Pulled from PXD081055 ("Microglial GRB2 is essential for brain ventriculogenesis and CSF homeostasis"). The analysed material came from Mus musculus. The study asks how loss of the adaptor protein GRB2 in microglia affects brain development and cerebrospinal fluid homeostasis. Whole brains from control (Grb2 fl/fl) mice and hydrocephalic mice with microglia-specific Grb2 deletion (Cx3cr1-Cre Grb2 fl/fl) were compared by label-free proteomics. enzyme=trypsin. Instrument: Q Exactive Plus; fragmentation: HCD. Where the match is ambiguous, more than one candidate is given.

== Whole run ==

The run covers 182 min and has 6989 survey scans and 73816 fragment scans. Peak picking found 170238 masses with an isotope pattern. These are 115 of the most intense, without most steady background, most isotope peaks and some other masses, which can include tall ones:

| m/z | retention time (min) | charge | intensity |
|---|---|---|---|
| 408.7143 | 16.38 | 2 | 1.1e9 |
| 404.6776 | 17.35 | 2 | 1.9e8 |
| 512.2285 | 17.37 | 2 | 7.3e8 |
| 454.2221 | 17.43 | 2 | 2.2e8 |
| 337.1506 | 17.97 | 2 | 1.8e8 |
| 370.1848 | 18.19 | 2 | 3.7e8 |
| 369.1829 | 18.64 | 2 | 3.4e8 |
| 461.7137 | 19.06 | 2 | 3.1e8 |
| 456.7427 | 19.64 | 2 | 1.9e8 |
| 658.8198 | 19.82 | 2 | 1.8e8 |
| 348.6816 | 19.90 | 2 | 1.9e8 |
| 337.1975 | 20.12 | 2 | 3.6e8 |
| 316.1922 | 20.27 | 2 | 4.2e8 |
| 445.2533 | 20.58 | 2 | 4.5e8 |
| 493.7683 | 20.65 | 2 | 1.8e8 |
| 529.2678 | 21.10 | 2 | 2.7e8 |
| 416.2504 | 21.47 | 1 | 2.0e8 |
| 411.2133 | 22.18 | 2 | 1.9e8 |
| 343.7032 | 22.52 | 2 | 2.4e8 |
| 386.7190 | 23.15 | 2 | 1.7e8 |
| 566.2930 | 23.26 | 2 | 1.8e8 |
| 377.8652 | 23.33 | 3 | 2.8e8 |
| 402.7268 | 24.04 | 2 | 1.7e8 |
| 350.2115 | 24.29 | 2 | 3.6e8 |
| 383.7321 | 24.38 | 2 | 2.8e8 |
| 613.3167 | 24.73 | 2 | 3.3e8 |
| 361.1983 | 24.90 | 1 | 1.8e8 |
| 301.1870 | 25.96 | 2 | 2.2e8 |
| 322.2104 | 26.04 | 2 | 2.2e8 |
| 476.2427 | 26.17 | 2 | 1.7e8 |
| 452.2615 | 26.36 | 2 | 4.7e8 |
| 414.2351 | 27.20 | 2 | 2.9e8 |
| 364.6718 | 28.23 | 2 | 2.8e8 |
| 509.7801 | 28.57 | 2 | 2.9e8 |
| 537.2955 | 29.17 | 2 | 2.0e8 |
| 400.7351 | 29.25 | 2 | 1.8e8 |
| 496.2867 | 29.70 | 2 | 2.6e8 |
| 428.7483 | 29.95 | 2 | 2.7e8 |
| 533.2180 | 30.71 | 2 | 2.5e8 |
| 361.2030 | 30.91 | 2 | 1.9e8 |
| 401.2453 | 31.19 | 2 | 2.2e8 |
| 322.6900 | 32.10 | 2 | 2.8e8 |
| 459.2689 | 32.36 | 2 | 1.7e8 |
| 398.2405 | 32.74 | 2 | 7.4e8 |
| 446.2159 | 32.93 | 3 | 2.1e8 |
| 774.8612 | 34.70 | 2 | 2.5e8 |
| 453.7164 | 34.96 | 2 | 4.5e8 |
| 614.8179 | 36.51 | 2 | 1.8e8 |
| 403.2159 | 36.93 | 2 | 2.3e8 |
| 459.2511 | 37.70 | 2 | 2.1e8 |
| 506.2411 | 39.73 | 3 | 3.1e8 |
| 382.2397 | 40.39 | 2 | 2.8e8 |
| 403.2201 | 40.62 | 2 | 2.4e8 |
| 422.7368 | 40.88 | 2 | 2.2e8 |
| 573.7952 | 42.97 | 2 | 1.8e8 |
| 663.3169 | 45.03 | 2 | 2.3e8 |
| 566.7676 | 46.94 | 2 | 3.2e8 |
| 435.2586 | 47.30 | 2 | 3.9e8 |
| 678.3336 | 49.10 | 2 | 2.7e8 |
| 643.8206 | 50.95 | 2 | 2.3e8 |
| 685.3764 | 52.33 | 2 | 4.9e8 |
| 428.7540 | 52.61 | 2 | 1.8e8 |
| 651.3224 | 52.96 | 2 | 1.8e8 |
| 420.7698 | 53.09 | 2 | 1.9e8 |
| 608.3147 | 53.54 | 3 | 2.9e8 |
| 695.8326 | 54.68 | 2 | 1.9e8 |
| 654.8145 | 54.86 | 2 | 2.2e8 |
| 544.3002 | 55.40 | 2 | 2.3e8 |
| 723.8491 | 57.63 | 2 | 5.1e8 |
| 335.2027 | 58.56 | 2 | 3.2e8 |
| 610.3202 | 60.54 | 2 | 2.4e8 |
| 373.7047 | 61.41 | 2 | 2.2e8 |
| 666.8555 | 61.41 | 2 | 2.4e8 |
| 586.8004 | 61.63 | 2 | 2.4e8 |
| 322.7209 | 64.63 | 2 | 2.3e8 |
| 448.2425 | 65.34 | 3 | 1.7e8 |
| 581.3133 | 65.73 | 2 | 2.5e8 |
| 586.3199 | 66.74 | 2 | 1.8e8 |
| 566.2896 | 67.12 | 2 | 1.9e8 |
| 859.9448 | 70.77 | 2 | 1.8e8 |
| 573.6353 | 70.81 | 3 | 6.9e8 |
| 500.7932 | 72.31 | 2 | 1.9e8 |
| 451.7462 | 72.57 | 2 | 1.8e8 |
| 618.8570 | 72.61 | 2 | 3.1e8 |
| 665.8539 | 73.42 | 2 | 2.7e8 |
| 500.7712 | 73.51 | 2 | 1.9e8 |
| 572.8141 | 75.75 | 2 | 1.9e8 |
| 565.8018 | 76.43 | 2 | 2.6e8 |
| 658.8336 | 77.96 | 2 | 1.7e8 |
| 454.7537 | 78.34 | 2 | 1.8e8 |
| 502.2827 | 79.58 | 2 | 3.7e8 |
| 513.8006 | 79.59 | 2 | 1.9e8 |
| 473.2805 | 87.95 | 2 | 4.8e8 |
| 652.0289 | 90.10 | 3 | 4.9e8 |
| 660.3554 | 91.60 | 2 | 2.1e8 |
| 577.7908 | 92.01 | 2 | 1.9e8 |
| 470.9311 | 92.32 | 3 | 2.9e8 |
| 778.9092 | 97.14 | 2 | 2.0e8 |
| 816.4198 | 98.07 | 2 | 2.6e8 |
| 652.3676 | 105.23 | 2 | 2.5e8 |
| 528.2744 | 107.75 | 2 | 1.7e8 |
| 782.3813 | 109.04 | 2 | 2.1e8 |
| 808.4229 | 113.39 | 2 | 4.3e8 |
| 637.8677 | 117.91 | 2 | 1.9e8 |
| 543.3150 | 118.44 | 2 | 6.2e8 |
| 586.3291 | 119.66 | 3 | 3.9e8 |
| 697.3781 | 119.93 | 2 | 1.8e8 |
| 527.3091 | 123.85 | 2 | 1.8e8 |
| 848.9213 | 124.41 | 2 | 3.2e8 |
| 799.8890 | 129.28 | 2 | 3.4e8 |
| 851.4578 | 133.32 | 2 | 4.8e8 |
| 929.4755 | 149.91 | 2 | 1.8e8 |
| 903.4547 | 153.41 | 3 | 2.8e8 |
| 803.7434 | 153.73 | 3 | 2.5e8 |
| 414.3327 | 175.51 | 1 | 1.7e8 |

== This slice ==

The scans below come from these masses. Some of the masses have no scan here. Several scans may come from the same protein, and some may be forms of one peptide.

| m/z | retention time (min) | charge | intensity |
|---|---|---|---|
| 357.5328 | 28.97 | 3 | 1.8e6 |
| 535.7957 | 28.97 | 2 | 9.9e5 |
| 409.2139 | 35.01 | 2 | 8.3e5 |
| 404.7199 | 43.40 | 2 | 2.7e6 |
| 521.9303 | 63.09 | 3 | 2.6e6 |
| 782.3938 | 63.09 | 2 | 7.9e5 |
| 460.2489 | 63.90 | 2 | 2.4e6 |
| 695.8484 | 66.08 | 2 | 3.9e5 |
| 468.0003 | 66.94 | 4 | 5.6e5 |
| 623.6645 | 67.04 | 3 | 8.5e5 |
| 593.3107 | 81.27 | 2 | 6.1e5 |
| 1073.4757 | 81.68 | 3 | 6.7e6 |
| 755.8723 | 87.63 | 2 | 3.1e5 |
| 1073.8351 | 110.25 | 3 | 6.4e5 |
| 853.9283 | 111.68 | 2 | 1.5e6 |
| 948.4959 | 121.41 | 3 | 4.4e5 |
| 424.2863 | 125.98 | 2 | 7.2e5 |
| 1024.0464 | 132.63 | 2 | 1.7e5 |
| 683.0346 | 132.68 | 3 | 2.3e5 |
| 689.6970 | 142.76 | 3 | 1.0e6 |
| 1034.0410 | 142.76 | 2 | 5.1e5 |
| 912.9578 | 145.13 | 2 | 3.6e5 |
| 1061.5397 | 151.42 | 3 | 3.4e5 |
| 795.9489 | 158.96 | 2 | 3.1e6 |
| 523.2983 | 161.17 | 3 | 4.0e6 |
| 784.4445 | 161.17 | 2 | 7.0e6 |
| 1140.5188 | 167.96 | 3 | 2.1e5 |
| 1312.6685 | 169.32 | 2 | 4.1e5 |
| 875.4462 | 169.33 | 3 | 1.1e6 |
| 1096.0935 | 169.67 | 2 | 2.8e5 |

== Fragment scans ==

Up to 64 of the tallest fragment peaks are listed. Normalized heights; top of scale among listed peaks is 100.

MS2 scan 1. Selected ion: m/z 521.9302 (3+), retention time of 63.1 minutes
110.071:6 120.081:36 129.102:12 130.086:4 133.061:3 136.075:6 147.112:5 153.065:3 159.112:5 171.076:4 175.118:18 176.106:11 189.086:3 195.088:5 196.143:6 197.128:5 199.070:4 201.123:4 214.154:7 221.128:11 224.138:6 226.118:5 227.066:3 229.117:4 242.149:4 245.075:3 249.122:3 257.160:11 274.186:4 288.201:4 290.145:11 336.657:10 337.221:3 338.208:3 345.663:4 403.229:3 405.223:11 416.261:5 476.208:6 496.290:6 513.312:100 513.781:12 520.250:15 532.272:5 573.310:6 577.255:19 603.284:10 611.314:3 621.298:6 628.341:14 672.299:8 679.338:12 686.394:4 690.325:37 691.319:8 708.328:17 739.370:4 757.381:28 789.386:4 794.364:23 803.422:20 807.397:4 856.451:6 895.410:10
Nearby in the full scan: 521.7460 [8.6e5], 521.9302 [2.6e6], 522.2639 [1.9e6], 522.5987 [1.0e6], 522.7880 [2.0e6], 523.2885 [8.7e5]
Best match: HGPLDTSVEDPQLR
Assignment confidence: high, 99%
Peak identities:
- immonium H, 110.071
- int(TS-H2O), 171.076
- y(1), 175.118
- int(TS), 189.086
- b(2), 195.088
- int(LD-CO), 201.123
- int(QL-CO), 214.154
- int(PQ), 226.118
- int(ED-H2O), 227.066
- int(LD), 229.117
- int(QL), 242.149
- int(ED), 245.075
- y(4)++, 257.160
- y(2), 288.201
- b(7)-H2O++, 345.663
- b(4), 405.223
- y(3), 416.261
- y(4)-NH3, 496.290
- y(4), 513.312
- b(5), 520.250
- b(6)-H2O, 603.284
- y(5)-NH3, 611.314
- b(6), 621.298
- y(5), 628.341
- b(7), 708.328
- y(6)-H2O, 739.370
- y(6), 757.381
- b(8)-H2O, 789.386
- b(8), 807.397
- y(7), 856.451
Likely also present: FTDFEEVR, 2+, precursor 521.75. Ions: b(2) 249.122, y(2) 274.186, y(3) 403.229, y(4) 532.272, y(5) 679.338, y(6) 794.364, y(7) 895.410

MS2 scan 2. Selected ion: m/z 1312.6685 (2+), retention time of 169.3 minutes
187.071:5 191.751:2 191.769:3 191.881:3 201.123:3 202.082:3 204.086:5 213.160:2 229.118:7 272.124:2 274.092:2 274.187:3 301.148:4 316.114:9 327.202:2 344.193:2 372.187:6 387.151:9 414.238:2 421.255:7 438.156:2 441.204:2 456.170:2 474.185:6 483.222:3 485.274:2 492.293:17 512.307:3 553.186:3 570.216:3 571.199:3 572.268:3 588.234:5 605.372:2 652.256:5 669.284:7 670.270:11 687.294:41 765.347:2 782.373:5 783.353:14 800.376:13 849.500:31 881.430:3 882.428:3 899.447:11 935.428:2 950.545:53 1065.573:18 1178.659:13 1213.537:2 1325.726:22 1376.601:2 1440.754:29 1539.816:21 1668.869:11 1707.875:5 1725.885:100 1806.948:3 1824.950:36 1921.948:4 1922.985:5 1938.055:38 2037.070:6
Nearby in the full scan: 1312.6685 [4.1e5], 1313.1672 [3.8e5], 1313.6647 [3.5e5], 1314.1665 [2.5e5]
Best match: DAEASNVLVGEVDFLDTPFIAFVR
Assignment confidence: high, 99%
Peak identities:
- b(2), 187.071
- int(EV-CO), 201.123
- int(SN), 202.082
- int(VL), 213.160
- int(EV), 229.118
- int(AEA), 272.124
- y(2), 274.187
- int(SNV), 301.148
- b(3), 316.114
- int(NVL), 327.202
- int(ASNV), 372.187
- b(4), 387.151
- int(SNVL), 414.238
- y(3), 421.255
- b(5)-H2O, 456.170
- b(5), 474.185
- y(4), 492.293
- b(6)-H2O, 570.216
- b(6)-NH3, 571.199
- y(5), 605.372
- b(7)-H2O, 669.284
- b(7)-NH3, 670.270
- b(7), 687.294
- b(8)-H2O, 782.373
- b(8)-NH3, 783.353
- b(8), 800.376
- y(7), 849.500
- b(9)-H2O, 881.430
- b(9)-NH3, 882.428
- b(9), 899.447
- y(8), 950.545
- y(9), 1065.573
- y(10), 1178.659
- y(11), 1325.726
- y(12), 1440.754
- y(13), 1539.816
- y(14), 1668.869
- y(15)-H2O, 1707.875
- y(15), 1725.885
- y(16)-H2O, 1806.948
- y(16), 1824.950
- y(17), 1938.055

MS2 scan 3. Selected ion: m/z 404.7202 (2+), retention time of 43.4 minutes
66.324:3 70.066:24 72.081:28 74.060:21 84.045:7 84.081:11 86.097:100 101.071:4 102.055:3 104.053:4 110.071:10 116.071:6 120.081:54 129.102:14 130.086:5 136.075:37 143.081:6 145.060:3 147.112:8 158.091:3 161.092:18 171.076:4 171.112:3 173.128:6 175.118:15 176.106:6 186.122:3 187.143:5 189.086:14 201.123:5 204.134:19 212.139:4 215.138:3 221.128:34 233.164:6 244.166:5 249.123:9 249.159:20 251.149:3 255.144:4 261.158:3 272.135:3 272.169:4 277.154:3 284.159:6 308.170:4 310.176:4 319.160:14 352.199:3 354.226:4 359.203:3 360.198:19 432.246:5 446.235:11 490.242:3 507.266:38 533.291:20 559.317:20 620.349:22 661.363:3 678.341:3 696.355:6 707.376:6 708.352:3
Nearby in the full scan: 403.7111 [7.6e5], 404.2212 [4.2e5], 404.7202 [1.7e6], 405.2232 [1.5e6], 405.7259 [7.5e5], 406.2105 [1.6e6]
Best match: TSLFANR
Assignment confidence: high, 99%
Peak identities:
- a(1), 74.060
- immonium L/I, 86.097
- immonium F, 120.081
- y(1)-NH3, 158.091
- a(2), 161.092
- b(2)-H2O, 171.076
- int(SL-CO), 173.128
- y(1), 175.118
- b(2), 189.086
- int(SL), 201.123
- int(LF-CO), 233.164
- int(LF), 261.158
- y(2)-NH3, 272.135
- b(3)-H2O, 284.159
- y(3), 360.198
- y(4)-NH3, 490.242
- y(4), 507.266
- y(5), 620.349
- y(6), 707.376

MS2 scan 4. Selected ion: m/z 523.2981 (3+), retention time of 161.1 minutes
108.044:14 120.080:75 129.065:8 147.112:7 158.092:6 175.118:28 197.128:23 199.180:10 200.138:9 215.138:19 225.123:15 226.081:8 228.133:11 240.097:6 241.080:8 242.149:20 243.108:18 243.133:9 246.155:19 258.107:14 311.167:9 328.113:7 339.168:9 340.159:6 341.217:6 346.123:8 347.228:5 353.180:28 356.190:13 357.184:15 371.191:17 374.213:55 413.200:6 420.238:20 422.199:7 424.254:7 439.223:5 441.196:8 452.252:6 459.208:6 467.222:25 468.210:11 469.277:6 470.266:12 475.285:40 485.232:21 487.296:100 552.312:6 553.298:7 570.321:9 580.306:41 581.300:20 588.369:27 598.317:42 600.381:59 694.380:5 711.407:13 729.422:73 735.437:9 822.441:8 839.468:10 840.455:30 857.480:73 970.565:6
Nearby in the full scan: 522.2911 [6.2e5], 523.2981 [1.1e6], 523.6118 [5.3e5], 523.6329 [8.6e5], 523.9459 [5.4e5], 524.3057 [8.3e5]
Best match: ELQNLIQELLQAR
Assignment confidence: high, 99%
Peak identities:
- y(1)-NH3, 158.092
- y(1), 175.118
- int(NL-CO), 200.138
- a(2), 215.138
- b(2)-H2O, 225.123
- int(NL), 228.133
- int(QE-H2O), 240.097
- int(LQ), 242.149
- int(QN), 243.108
- b(2), 243.133
- y(2), 246.155
- int(QE), 258.107
- int(NLI), 341.217
- b(3)-H2O, 353.180
- int(LQN), 356.190
- y(3)-NH3, 357.184
- b(3), 371.191
- y(3), 374.213
- y(7)-H2O++, 420.238
- b(4)-H2O, 467.222
- b(4)-NH3, 468.210
- int(LQNL), 469.277
- y(4)-NH3, 470.266
- b(4), 485.232
- y(4), 487.296
- a(5), 570.321
- b(5)-H2O, 580.306
- b(5), 598.317
- y(5), 600.381
- b(6)-NH3, 694.380
- b(6), 711.407
- y(6), 729.422
- y(7)-NH3, 840.455
- y(7), 857.480
- y(8), 970.565
Likely also present: ESEIIDFFLGASLK, 3+, precursor 523.61. Ions: y(1) 147.112, b(3) 346.123, y(3) 347.228, b(4) 459.208, y(5) 475.285, y(6) 588.369, y(7) 735.437

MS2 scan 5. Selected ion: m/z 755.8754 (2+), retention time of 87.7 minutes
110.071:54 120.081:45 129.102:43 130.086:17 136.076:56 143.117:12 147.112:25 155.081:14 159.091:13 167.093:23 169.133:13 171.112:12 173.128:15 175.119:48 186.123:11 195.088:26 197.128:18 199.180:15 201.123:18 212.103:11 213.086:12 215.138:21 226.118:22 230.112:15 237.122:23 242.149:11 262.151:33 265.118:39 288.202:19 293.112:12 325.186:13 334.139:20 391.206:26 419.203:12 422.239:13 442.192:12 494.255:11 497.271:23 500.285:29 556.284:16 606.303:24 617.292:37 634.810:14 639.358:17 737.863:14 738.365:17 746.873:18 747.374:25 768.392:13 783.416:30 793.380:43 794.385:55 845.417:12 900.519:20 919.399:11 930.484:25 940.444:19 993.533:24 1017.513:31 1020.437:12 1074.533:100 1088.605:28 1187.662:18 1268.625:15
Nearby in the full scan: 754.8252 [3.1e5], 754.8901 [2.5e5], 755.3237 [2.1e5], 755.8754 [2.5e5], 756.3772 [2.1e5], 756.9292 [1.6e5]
Best match: EIGHGSFGAVYFAR
Assignment confidence: high, 99%
Peak identities:
- immonium H, 110.071
- immonium F, 120.081
- immonium Y, 136.076
- y(1), 175.119
- a(2), 215.138
- b(4)-H2O, 419.203
- y(4), 556.284
- y(11)++, 606.303
- y(12)++, 634.810
- parent-H2O++, 746.873
- parent-H2O++ M+1, 747.374
- y(7), 783.416
- y(8), 930.484
- y(9), 1017.513
- y(10), 1074.533
- y(12), 1268.625

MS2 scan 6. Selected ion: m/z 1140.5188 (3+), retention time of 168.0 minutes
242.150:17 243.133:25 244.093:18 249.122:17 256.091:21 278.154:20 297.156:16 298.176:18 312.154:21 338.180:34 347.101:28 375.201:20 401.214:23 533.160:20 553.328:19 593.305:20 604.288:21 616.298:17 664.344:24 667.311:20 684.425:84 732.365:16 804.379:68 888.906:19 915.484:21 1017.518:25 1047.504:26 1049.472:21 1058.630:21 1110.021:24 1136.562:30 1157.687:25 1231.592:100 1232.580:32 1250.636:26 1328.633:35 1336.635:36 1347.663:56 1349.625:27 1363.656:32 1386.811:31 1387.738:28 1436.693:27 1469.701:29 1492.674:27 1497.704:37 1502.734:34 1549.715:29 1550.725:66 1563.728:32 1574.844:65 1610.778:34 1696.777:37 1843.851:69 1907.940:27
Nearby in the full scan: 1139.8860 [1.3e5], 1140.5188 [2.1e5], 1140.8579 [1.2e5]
Best match: GC(cam)EADITPEDLFNIFFGGGFPSGSVHSFSNGR isolated at M+1
Assignment confidence: fairly high, 85%
Peak identities:
- b(3), 347.101
- int(LFN), 375.201
- b(5), 533.160
- y(12)++, 616.298
- y(6), 667.311
- y(7), 804.379
- y(10), 1047.504
- y(12), 1231.592
- y(25)++, 1336.635
- y(15), 1492.674
- y(16), 1549.715
- y(16) M+1, 1550.725
- y(17), 1696.777
- y(18), 1843.851

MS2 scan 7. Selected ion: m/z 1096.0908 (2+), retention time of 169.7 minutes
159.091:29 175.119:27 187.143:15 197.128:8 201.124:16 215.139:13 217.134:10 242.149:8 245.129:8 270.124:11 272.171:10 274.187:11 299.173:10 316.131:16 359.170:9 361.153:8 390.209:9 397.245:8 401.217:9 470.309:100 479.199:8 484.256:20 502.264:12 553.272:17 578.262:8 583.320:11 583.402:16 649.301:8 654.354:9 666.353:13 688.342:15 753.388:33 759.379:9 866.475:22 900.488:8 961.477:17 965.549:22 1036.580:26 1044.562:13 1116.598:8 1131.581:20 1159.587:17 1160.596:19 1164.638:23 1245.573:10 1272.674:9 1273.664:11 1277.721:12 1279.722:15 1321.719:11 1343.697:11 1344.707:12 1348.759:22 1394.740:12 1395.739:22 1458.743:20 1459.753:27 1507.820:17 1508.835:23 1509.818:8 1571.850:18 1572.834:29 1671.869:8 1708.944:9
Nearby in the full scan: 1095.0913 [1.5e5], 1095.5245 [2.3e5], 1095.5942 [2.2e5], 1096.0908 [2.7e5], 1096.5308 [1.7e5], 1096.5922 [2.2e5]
Best match: DLEVYLQTLLTTFPDVAPR
Assignment confidence: fairly high, 90%
Peak identities:
- y(1), 175.119
- a(2), 201.124
- y(2), 272.171
- y(9)++, 502.264
- y(6), 654.354
- y(10), 1116.598
- b(11)-NH3, 1272.674
- y(14), 1571.850

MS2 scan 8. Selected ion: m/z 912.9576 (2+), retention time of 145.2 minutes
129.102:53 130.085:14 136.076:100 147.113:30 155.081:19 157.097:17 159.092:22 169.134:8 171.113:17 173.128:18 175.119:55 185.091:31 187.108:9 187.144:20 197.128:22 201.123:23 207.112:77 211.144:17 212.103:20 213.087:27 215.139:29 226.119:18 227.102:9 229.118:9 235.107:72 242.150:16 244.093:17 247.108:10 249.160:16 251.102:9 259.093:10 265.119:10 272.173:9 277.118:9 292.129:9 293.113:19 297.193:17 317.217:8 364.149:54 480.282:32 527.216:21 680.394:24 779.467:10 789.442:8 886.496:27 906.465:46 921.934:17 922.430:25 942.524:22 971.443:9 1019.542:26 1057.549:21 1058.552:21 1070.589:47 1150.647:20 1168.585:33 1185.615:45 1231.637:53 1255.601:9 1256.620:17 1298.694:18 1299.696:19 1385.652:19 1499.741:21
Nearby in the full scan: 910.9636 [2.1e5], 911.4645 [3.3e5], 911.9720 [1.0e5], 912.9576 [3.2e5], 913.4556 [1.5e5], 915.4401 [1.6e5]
Best match: SFEYIQDYVSIYGLK
Assignment confidence: high, 99%
Peak identities:
- y(1)-H2O, 129.102
- y(1)-NH3, 130.085
- immonium Y, 136.076
- y(1), 147.113
- a(2), 207.112
- b(2), 235.107
- y(3), 317.217
- b(3), 364.149
- y(4), 480.282
- b(4), 527.216
- y(6), 680.394
- y(7), 779.467
- y(8), 942.524
- y(9), 1057.549
- y(9) M+1, 1058.552
- y(10)-NH3, 1168.585
- y(10), 1185.615
- y(11), 1298.694
- y(11) M+1, 1299.696

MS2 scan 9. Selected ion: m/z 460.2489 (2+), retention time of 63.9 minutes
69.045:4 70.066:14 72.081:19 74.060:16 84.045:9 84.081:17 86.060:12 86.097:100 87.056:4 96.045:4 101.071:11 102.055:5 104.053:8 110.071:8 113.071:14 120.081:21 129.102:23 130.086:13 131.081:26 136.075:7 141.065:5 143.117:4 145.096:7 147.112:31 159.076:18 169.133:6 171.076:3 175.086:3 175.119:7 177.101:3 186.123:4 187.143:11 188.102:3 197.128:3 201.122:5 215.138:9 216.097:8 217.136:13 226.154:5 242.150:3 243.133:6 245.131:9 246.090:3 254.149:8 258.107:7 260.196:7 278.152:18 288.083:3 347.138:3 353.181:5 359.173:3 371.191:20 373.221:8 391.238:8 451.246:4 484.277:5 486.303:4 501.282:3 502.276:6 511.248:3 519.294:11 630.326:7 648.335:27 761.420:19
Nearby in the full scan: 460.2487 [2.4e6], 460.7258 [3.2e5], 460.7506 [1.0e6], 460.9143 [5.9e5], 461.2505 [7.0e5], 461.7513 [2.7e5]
Best match: GTLEQIMK
Assignment confidence: high, 99%
Peak identities:
- immonium T, 74.060
- immonium E-H2O, 84.045
- immonium K-NH3, 84.081
- immonium L/I, 86.097
- immonium Q, 101.071
- immonium E, 102.055
- immonium M, 104.053
- y(1)-H2O, 129.102
- y(1)-NH3, 130.086
- a(2), 131.081
- b(2)-H2O, 141.065
- y(1), 147.112
- b(2), 159.076
- int(TL-CO), 187.143
- int(TL-H2O), 197.128
- int(TL), 215.138
- int(IM-CO), 217.136
- int(QI), 242.150
- int(LE), 243.133
- int(IM), 245.131
- b(3)-H2O, 254.149
- int(EQ), 258.107
- y(2), 278.152
- int(LEQ-H2O), 353.181
- int(LEQ), 371.191
- y(3), 391.238
- parent-H2O++, 451.246
- int(LEQI), 484.277
- y(4)-H2O, 501.282
- b(5)-H2O, 511.248
- y(4), 519.294
- y(5)-H2O, 630.326
- y(5), 648.335
- y(6), 761.420

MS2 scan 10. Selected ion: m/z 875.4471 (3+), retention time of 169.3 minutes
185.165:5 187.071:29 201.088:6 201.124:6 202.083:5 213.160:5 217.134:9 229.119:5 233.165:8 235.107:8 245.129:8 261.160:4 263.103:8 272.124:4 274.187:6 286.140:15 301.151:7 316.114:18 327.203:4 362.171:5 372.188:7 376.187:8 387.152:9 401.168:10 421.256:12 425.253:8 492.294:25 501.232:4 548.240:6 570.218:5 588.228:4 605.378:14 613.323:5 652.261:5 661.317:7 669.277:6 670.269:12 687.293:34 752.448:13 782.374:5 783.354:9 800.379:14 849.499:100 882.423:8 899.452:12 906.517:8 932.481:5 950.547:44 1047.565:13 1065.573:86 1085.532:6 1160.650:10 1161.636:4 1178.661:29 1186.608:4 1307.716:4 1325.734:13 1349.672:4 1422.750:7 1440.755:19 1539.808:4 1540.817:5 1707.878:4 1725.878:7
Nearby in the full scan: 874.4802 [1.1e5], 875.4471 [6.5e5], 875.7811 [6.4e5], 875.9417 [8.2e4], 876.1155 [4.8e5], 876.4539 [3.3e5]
Same neutral mass as scan 2, in a different charge state and at about the same time. Shared peaks include that scan's y(7), y(8), y(9), y(10), y(11), y(12), y(13) and y(15).
Best match: DAEASNVLVGEVDFLDTPFIAFVR
Assignment confidence: high, 99%
Peak identities:
- int(VL-CO), 185.165
- b(2), 187.071
- int(AE), 201.088
- int(EV-CO), 201.124
- int(SN), 202.083
- int(VL), 213.160
- int(PF-CO), 217.134
- int(EV), 229.119
- int(FL-CO), 233.165
- int(DF-CO), 235.107
- int(PF), 245.129
- int(FL), 261.160
- int(DF), 263.103
- int(AEA), 272.124
- y(2), 274.187
- int(VGE), 286.140
- int(SNV), 301.151
- b(3), 316.114
- int(NVL), 327.203
- int(VDF), 362.171
- int(ASNV), 372.188
- int(DFL), 376.187
- b(4), 387.152
- int(GEVD), 401.168
- y(3), 421.256
- y(7)++, 425.253
- y(4), 492.294
- b(6)-H2O, 570.218
- b(6), 588.228
- y(5), 605.378
- b(7)-NH3, 670.269
- b(7), 687.293
- y(6), 752.448
- b(8)-H2O, 782.374
- b(8)-NH3, 783.354
- b(8), 800.379
- y(7), 849.499
- b(9)-NH3, 882.423
- b(9), 899.452
- y(8), 950.547
- y(9)-H2O, 1047.565
- y(9), 1065.573
- y(10)-H2O, 1160.650
- y(10)-NH3, 1161.636
- y(10), 1178.661
- y(11)-H2O, 1307.716
- y(11), 1325.734
- y(12)-H2O, 1422.750
- y(12), 1440.755
- y(13), 1539.808
- y(13) M+1, 1540.817
- y(15)-H2O, 1707.878
- y(15), 1725.878

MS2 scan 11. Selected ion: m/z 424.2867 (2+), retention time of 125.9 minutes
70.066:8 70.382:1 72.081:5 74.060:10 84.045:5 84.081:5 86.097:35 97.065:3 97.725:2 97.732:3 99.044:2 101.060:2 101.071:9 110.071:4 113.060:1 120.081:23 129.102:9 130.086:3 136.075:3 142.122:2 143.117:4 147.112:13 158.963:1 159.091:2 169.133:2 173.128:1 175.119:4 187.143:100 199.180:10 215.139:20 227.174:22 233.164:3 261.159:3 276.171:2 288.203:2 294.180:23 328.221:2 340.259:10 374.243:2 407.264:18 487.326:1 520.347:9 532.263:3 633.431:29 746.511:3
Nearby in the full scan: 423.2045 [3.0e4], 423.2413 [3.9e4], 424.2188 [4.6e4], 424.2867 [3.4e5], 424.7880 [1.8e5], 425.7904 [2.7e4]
Best match: TLLILFK
Assignment confidence: high, 98%
Peak identities:
- a(1), 74.060
- immonium K-NH3, 84.081
- immonium L/I, 86.097
- immonium F, 120.081
- y(1)-H2O, 129.102
- y(1)-NH3, 130.086
- y(1), 147.112
- a(2), 187.143
- int(LL-CO), 199.180
- b(2), 215.139
- int(LL), 227.174
- int(LF-CO), 233.164
- int(LF), 261.159
- y(2)-H2O, 276.171
- y(2), 294.180
- b(3), 328.221
- int(LLI), 340.259
- int(ILF), 374.243
- y(3), 407.264
- int(LILF), 487.326
- y(4), 520.347
- y(5), 633.431
- y(6), 746.511

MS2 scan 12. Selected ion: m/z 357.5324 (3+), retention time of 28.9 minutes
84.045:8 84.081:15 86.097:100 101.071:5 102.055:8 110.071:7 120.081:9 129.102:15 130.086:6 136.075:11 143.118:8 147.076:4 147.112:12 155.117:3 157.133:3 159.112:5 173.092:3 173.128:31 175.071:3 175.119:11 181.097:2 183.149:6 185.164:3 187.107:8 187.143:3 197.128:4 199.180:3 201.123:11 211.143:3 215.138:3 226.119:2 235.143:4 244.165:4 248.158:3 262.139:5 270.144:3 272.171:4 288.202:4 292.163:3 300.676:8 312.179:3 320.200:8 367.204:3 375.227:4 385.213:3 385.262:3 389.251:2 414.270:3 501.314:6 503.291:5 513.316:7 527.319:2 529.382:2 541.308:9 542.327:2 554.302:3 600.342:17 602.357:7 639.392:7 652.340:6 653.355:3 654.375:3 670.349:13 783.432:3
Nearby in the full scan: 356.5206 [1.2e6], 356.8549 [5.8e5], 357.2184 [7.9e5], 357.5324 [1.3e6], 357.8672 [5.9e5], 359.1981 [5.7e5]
Best match: LSSLEGVHTK
Assignment confidence: high, 99%
Peak identities:
- immonium E-H2O, 84.045
- immonium K-NH3, 84.081
- immonium L/I, 86.097
- immonium E, 102.055
- immonium H, 110.071
- y(1)-H2O, 129.102
- y(1)-NH3, 130.086
- int(SS-CO), 147.076
- y(1), 147.112
- a(2), 173.128
- int(SS), 175.071
- b(2), 201.123
- y(2), 248.158
- b(3)-H2O, 270.144
- y(3)-H2O, 367.204
- y(3), 385.213
- y(5), 541.308
- y(6)-H2O, 652.340
- y(6), 670.349
- y(7), 783.432

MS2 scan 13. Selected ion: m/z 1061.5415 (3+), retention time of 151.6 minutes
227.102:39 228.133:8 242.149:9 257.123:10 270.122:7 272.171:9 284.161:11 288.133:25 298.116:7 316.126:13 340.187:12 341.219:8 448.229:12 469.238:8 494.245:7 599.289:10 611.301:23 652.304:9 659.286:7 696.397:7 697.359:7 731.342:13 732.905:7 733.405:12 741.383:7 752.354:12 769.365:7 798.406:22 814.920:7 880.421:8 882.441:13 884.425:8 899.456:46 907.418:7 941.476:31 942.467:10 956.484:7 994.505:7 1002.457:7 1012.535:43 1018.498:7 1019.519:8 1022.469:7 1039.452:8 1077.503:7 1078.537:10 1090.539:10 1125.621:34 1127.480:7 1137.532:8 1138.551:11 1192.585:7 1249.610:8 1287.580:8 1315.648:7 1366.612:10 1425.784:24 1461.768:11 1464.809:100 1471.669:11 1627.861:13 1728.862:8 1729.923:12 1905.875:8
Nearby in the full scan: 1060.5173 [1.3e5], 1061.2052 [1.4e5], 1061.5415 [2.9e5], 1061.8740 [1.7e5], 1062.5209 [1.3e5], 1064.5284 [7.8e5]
Best match: EWPVSGGAWNLGAQTYPEIIITGHADGTIK isolated at M+1
Assignment confidence: fairly high, 85%
Peak identities:
- int(PE), 227.102
- int(NL), 228.133
- int(LGA), 242.149
- int(GAQ), 257.123
- int(PVS), 284.161
- a(2), 288.133
- b(2)-H2O, 298.116
- b(2), 316.126
- int(PEI), 340.187
- int(PVSGGA), 469.238
- b(4)-H2O, 494.245
- b(5), 599.289
- y(14)++, 732.905
- y(14)++ M+1, 733.405
- y(7), 741.383
- y(8), 798.406
- y(9)-NH3, 882.441
- y(9), 899.456
- y(10), 1012.535
- y(11), 1125.621
- y(14), 1464.809
- y(15), 1627.861

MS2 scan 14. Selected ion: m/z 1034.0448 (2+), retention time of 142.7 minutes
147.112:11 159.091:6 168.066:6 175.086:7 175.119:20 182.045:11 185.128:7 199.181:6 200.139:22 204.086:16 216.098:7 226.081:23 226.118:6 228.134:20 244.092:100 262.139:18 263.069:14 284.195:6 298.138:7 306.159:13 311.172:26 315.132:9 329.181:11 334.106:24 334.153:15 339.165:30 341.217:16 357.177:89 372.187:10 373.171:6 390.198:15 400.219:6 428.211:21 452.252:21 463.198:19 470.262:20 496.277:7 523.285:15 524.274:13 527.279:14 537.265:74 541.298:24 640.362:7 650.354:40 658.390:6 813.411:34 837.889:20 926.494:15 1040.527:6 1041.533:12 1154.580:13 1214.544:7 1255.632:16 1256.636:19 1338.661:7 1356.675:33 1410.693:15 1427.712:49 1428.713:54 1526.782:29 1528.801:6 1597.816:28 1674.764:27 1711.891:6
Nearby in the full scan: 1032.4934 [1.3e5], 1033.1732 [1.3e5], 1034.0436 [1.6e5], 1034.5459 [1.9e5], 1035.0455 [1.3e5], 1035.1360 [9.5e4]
Best match: ENIIAVATTNNLYIFQDK
Assignment confidence: high, 99%
Peak identities:
- y(1), 147.112
- int(IA), 185.128
- int(NI-CO), 200.139
- a(2), 216.098
- b(2)-H2O, 226.081
- int(NI), 228.134
- b(2), 244.092
- y(2), 262.139
- int(IAV), 284.195
- a(3), 329.181
- b(3)-H2O, 339.165
- int(NII), 341.217
- b(3), 357.177
- y(3)-H2O, 372.187
- y(3)-NH3, 373.171
- y(3), 390.198
- b(4)-H2O, 452.252
- b(4), 470.262
- b(5)-H2O, 523.285
- b(5)-NH3, 524.274
- y(4), 537.265
- b(5), 541.298
- b(6), 640.362
- y(5), 650.354
- y(6), 813.411
- y(7), 926.494
- y(9), 1154.580
- y(10), 1255.632
- y(10) M+1, 1256.636
- y(11)-H2O, 1338.661
- y(11), 1356.675
- y(12)-NH3, 1410.693
- y(12), 1427.712
- y(12) M+1, 1428.713
- y(13), 1526.782
- y(14), 1597.816

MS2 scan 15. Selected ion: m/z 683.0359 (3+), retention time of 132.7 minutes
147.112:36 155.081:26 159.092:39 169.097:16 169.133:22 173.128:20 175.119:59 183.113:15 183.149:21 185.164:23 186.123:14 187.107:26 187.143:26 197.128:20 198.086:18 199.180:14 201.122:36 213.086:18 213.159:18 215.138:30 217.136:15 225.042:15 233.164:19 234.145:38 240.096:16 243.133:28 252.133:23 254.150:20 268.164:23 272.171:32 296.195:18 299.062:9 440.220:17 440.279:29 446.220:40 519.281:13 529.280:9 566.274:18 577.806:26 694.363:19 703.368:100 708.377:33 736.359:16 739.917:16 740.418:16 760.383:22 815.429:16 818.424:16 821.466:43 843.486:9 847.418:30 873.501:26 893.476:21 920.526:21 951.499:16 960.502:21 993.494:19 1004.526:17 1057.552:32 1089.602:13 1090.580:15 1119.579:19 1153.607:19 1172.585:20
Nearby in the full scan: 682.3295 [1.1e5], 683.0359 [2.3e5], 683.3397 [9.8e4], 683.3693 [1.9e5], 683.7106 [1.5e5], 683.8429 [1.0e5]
Best match: LSLWAAPPGPPLSGGLSPDSK
Assignment confidence: high, 99%
Peak identities:
- y(1), 147.112
- immonium W, 159.092
- a(2), 173.128
- b(2)-H2O, 183.113
- b(2), 201.122
- y(2), 234.145
- int(PPG), 252.133
- b(3)-H2O, 296.195
- y(4), 446.220
- y(11)++, 529.280
- y(12)++, 577.806
- y(15)-H2O++, 694.363
- y(7), 703.368
- y(8), 760.383
- y(9), 847.418
- b(9), 893.476
- y(10), 960.502
- y(11), 1057.552

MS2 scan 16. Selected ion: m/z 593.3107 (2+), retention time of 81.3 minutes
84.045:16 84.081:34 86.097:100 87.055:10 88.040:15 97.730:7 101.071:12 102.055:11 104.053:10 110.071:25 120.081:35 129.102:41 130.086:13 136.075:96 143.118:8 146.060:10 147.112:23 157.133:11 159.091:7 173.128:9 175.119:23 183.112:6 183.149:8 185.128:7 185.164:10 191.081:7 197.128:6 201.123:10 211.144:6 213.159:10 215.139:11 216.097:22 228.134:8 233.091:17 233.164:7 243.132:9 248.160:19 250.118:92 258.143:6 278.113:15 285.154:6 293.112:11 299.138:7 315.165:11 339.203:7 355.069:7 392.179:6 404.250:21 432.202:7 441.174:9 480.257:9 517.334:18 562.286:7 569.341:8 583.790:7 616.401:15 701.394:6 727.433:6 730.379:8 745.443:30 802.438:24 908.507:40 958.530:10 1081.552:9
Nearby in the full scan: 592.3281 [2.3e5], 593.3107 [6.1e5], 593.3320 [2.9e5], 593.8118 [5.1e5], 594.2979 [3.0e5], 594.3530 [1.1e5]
Best match: NYYEVLGVTK
Assignment confidence: high, 99%
Peak identities:
- immonium E-H2O, 84.045
- immonium K-NH3, 84.081
- immonium L/I, 86.097
- a(1), 87.055
- immonium E, 102.055
- y(1)-H2O, 129.102
- y(1)-NH3, 130.086
- immonium Y, 136.075
- y(1), 147.112
- int(VT-CO), 173.128
- int(VT-H2O), 183.112
- int(VL-CO), 185.164
- int(VT), 201.123
- int(VL), 213.159
- y(2), 248.160
- a(2), 250.118
- int(GVT), 258.143
- b(2), 278.113
- int(YE), 293.112
- int(YEV), 392.179
- y(4), 404.250
- b(3), 441.174
- y(5), 517.334
- y(6), 616.401
- y(7)-H2O, 727.433
- y(7), 745.443
- y(8), 908.507
Likely also present: LNGVTLNLEGR, 2+, precursor 593.33. Ions: y(1) 175.119, b(2) 228.134, b(3) 285.154, y(6) 701.394, y(7) 802.438, y(9) 958.530

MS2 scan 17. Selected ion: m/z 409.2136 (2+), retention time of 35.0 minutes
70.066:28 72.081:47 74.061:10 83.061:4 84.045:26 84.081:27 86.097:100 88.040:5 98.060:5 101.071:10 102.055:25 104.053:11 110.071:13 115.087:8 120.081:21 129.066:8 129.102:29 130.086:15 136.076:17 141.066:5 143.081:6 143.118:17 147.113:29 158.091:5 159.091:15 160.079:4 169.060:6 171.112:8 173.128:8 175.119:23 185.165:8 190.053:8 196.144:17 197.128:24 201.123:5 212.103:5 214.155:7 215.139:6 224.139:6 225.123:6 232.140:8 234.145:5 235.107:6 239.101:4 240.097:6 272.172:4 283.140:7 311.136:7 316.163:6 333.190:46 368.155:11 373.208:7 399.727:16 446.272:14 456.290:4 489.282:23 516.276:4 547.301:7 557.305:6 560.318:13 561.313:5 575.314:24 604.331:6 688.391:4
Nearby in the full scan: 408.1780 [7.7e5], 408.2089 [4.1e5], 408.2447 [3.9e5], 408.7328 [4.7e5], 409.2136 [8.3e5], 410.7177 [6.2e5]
Best match: EGAAGVWK
Assignment confidence: high, 99%
Peak identities:
- immonium V, 72.081
- immonium E-H2O, 84.045
- immonium K-NH3, 84.081
- a(1), 102.055
- y(1)-H2O, 129.102
- y(1)-NH3, 130.086
- y(1), 147.113
- immonium W, 159.091
- b(2)-H2O, 169.060
- b(3)-H2O, 240.097
- b(4)-H2O, 311.136
- y(2)-NH3, 316.163
- y(2), 333.190
- b(5)-H2O, 368.155
- y(4), 489.282
- y(5), 560.318

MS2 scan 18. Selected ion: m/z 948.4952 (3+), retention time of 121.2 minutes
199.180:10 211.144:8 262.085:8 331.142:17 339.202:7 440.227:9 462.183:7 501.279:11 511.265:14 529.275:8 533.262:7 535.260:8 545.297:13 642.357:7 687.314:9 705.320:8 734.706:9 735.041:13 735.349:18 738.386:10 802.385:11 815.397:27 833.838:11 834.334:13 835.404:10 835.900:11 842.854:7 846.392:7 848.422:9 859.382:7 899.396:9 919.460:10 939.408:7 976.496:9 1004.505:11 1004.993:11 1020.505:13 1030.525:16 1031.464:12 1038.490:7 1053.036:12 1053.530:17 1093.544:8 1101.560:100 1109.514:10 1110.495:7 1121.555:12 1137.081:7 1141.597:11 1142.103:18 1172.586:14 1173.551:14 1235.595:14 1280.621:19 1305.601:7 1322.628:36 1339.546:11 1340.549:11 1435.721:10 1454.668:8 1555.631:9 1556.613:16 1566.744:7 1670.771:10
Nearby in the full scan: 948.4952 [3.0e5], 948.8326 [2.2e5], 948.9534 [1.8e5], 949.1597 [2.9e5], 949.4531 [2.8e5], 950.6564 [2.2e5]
Best match: LSLWAAPPGPPLSGGLSPDSKPGGAPSSSR
Assignment confidence: fairly high, 90%
Peak identities:
- y(5), 533.262
- b(6), 642.357
- y(9), 815.397
- y(22)++, 1004.505
- y(11), 1030.525
- y(23)++, 1053.036
- y(23)++ M+1, 1053.530
- y(24)++, 1101.560
- y(25)++, 1137.081
- y(26)++, 1172.586

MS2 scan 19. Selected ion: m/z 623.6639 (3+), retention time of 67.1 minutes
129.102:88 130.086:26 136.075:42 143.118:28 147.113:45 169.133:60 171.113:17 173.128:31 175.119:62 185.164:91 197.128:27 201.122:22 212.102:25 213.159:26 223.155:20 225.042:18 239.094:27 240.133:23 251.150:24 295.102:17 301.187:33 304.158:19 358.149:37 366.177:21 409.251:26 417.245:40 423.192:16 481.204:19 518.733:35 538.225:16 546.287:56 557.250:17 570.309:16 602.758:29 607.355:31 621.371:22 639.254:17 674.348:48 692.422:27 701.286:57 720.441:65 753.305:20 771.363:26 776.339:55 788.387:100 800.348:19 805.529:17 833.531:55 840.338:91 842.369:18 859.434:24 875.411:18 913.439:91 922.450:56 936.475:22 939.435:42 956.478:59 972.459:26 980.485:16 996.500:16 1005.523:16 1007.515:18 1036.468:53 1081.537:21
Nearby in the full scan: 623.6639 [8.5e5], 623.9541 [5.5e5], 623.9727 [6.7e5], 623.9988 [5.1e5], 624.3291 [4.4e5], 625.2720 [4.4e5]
Best match: LKDHLLIPVSNSEM(ox)EK
Assignment confidence: high, 99%
Peak identities:
- y(1)-H2O, 129.102
- y(1)-NH3, 130.086
- y(1), 147.113
- y(3)++, 212.102
- int(DHL), 366.177
- y(3), 423.192
- y(9)++, 518.733
- b(5), 607.355
- y(5), 639.254
- b(6), 720.441
- y(6), 753.305
- y(7)-CH4SO, 776.339
- a(7), 805.529
- b(7), 833.531
- y(7), 840.338
- y(8)-CH4SO, 875.411
- y(9)-CH4SO, 972.459
- y(9), 1036.468
Likely also present: IVYGHLDDPANQEIER, 3+, precursor 623.64. Ions: y(1) 175.119, b(2) 213.159, y(3) 417.245, y(4) 546.287, y(5) 674.348, y(6) 788.387, b(8) 913.439, y(8) 956.478, b(10) 1081.537

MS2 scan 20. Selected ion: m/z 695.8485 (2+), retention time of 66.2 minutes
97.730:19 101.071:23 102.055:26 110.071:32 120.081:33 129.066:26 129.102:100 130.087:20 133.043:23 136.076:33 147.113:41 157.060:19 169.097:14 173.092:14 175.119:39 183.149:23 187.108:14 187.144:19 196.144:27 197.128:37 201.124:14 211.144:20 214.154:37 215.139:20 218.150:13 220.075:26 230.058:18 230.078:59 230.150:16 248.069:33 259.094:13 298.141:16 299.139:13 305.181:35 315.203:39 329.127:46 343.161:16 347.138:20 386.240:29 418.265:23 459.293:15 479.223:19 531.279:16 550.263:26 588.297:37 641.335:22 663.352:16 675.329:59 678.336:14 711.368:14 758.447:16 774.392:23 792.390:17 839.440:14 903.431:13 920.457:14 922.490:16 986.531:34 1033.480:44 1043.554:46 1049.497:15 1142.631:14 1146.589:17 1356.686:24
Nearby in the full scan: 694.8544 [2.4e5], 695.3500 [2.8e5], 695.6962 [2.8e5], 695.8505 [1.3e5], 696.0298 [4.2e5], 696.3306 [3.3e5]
Best match: C(cam)SVGPMSSVVAPAK isolated at M+1
Assignment confidence: high, 99%
Peak identities:
- y(1)-H2O, 129.102
- y(1)-NH3, 130.087
- a(1), 133.043
- y(1), 147.113
- y(2)-NH3, 201.124
- y(2), 218.150
- a(2), 220.075
- b(2)-H2O, 230.058
- b(2), 248.069
- y(3), 315.203
- b(3)-H2O, 329.127
- b(3), 347.138
- y(4), 386.240
- y(8), 758.447
- y(10), 986.531
- y(11), 1043.554
- y(12), 1142.631

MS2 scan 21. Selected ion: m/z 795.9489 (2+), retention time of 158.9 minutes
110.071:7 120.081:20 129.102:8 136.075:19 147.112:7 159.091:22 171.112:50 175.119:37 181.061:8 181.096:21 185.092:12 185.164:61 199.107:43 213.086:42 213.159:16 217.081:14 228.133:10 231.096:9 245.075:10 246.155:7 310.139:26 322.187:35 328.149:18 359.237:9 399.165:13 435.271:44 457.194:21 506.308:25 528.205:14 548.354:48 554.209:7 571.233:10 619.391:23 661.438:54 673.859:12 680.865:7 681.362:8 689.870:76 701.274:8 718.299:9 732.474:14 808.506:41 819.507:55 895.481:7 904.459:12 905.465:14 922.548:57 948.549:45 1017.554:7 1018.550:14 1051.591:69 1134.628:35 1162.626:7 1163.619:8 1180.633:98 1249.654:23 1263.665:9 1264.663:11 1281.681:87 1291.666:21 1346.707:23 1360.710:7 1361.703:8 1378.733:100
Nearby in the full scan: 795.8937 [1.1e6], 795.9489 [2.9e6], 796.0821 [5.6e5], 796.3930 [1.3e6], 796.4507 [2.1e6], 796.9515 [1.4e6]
Best match: VLPTEENFLLLFR
Assignment confidence: high, 99%
Peak identities:
- immonium F, 120.081
- int(PT-CO), 171.112
- y(1), 175.119
- int(PT-H2O), 181.096
- a(2), 185.164
- int(PT), 199.107
- int(TE-H2O), 213.086
- b(2), 213.159
- int(TE), 231.096
- int(PTE-H2O), 310.139
- y(2), 322.187
- int(PTE), 328.149
- y(3), 435.271
- int(PTEE), 457.194
- y(4), 548.354
- int(PTEEN), 571.233
- y(5), 661.438
- y(11)-H2O++, 680.865
- y(11)-NH3++, 681.362
- y(11)++, 689.870
- int(PTEENF), 718.299
- y(6), 808.506
- y(7), 922.548
- y(8), 1051.591
- y(9)-H2O, 1162.626
- y(9)-H2O M+1, 1163.619
- y(9), 1180.633
- y(10)-H2O, 1263.665
- y(10)-NH3, 1264.663
- y(10), 1281.681
- y(11)-H2O, 1360.710
- y(11)-NH3, 1361.703
- y(11), 1378.733

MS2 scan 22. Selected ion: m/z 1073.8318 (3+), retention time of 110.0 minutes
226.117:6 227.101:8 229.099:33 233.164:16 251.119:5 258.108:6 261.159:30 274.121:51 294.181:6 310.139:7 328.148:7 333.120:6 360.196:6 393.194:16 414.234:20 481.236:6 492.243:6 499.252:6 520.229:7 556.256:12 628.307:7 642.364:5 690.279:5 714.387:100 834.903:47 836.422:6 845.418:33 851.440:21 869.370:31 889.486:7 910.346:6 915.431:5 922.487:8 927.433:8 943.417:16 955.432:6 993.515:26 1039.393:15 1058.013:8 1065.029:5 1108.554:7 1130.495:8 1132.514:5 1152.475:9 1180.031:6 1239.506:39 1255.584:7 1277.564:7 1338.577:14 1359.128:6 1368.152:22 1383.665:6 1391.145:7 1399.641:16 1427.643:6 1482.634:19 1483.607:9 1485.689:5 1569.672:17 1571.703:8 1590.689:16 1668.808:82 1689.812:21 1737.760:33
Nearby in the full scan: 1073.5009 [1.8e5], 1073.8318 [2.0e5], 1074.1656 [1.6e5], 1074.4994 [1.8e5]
Best match: AAMFPETLDEGM(ox)Q(deam)IPSTQFDAAHPTNVQR
Assignment confidence: low, 50%
Not ruled out: AAMFPETLDEGM(ox)QIPSTQFDAAHPTNVQR isolated at M+1, very low, 35%
Deamidation and a 13C precursor both add about 1 Da.
Peak identities (first sequence):
- int(DAA), 258.108
- b(3), 274.121
- int(PET-H2O), 310.139
- int(PET), 328.148
- int(PETLD), 556.256
- y(11)++, 628.307
- y(6), 714.387
- y(15)++, 834.903
- y(7), 851.440
- y(8), 922.487
- y(9), 993.515
- y(19)++, 1058.013
- y(10), 1108.554
- y(21)++, 1180.031
- y(12), 1383.665
- y(25)-H2O++, 1391.145
- y(15), 1668.808

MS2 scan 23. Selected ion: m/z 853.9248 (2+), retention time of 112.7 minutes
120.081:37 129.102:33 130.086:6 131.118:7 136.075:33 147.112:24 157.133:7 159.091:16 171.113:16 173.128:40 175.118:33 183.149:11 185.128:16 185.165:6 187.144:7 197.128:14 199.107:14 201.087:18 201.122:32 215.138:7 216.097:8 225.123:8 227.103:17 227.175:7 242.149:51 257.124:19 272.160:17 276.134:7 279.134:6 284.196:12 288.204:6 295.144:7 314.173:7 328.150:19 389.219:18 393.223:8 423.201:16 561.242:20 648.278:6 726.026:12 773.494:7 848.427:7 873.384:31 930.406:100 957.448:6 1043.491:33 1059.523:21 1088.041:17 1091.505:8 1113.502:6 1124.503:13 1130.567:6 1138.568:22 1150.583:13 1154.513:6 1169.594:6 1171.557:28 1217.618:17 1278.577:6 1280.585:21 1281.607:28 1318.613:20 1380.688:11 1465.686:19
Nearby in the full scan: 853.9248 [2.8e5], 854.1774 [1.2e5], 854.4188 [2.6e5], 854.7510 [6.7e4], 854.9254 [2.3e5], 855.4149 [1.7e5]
Best match: LQFFQIGPQSPC(cam)ER
Assignment confidence: fairly high, 90%
Peak identities:
- immonium F, 120.081
- y(1), 175.118
- b(2)-NH3, 225.123
- b(2), 242.149
- b(3), 389.219
- int(QFF), 423.201
- y(4), 561.242
- y(5), 648.278
- y(7), 873.384
- y(8), 930.406
- y(9), 1043.491
- y(10)-NH3, 1154.513
- y(10), 1171.557
- y(11), 1318.613
- y(12), 1465.686

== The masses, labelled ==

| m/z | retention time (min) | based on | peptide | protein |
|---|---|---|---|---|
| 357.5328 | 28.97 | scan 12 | LSSLEGVHTK | Nisch |
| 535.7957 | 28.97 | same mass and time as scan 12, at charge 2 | LSSLEGVHTK | Nisch |
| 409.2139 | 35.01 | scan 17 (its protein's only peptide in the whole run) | EGAAGVWK | Slc6a3 (rests on one peptide) |
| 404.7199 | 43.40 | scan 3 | TSLFANR | Agap2 |
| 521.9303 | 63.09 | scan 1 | HGPLDTSVEDPQLR | Agap2 |
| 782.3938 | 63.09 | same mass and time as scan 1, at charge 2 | HGPLDTSVEDPQLR | Agap2 |
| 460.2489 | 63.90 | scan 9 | GTLEQIMK | Mark2 (or a close relative) |
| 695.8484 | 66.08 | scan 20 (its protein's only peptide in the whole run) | C(cam)SVGPMSSVVAPAK isolated at M+1 | Slc6a3 (rests on one peptide) |
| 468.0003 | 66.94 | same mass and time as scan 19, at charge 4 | LKDHLLIPVSNSEM(ox)EK | Ddah1 |
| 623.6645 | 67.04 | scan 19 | LKDHLLIPVSNSEM(ox)EK | Ddah1 |
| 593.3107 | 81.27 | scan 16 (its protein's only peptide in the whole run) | NYYEVLGVTK | Dnajb14 (rests on one peptide) |
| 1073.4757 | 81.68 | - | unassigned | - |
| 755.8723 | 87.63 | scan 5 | EIGHGSFGAVYFAR | Taok1 (or a close relative) |
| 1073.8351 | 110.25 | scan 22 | AAMFPETLDEGM(ox)Q(deam)IPSTQFDAAHPTNVQR (uncertain) | Ctnnb1 |
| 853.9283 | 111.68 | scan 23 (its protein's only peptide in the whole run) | LQFFQIGPQSPC(cam)ER | Ank3 (rests on one peptide) |
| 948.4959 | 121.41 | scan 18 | LSLWAAPPGPPLSGGLSPDSKPGGAPSSSR | Agap2 |
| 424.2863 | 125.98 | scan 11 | TLLILFK | Arhgap1 (or a close relative) |
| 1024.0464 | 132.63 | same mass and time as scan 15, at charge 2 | LSLWAAPPGPPLSGGLSPDSK | Agap2 |
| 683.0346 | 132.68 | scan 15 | LSLWAAPPGPPLSGGLSPDSK | Agap2 |
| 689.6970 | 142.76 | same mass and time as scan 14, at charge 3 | ENIIAVATTNNLYIFQDK | Ppp2r2a |
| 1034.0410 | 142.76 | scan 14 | ENIIAVATTNNLYIFQDK | Ppp2r2a |
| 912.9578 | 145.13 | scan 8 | SFEYIQDYVSIYGLK | Washc5 |
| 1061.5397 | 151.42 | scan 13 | EWPVSGGAWNLGAQTYPEIIITGHADGTIK isolated at M+1 | Stxbp5l |
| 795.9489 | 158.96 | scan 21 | VLPTEENFLLLFR | Calb1 |
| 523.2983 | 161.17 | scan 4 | ELQNLIQELLQAR | Calb1 |
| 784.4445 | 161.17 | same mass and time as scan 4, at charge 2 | ELQNLIQELLQAR | Calb1 |
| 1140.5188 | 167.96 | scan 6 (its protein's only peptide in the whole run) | GC(cam)EADITPEDLFNIFFGGGFPSGSVHSFSNGR isolated at M+1 | Dnajb14 (rests on one peptide) |
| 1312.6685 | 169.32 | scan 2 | DAEASNVLVGEVDFLDTPFIAFVR | Slc4a4 |
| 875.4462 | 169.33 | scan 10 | DAEASNVLVGEVDFLDTPFIAFVR | Slc4a4 |
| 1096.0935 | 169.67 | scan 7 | DLEVYLQTLLTTFPDVAPR | Nisch |

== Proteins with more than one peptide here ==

- Scans 1, 3, 15 and 18: 4 peptides of Arf-GAP with GTPase, ANK repeat and PH domain-containing protein 2 (Agap2, Q3UHD9). These scans cover residues 112-141, 641-647 and 1073-1086 of its 1186 residues.
- Scans 4 and 21: 2 peptides of Calbindin (Calb1, P12658). These scans cover residues 35-47 and 81-93 of its 261 residues.
- Scans 6 and 16: 2 peptides of DnaJ homolog subfamily B member 14 (Dnajb14, Q149L6). These scans cover residues 108-117 and 191-222 of its 379 residues.
- Scans 7 and 12: 2 peptides of Nischarin (Nisch, Q80TM9). These scans cover residues 92-110 and 346-355 of its 1593 residues.
- Scans 17 and 20: 2 peptides of Sodium-dependent dopamine transporter (Slc6a3, Q61327). These scans cover residues 6-19 and 126-133 of its 619 residues.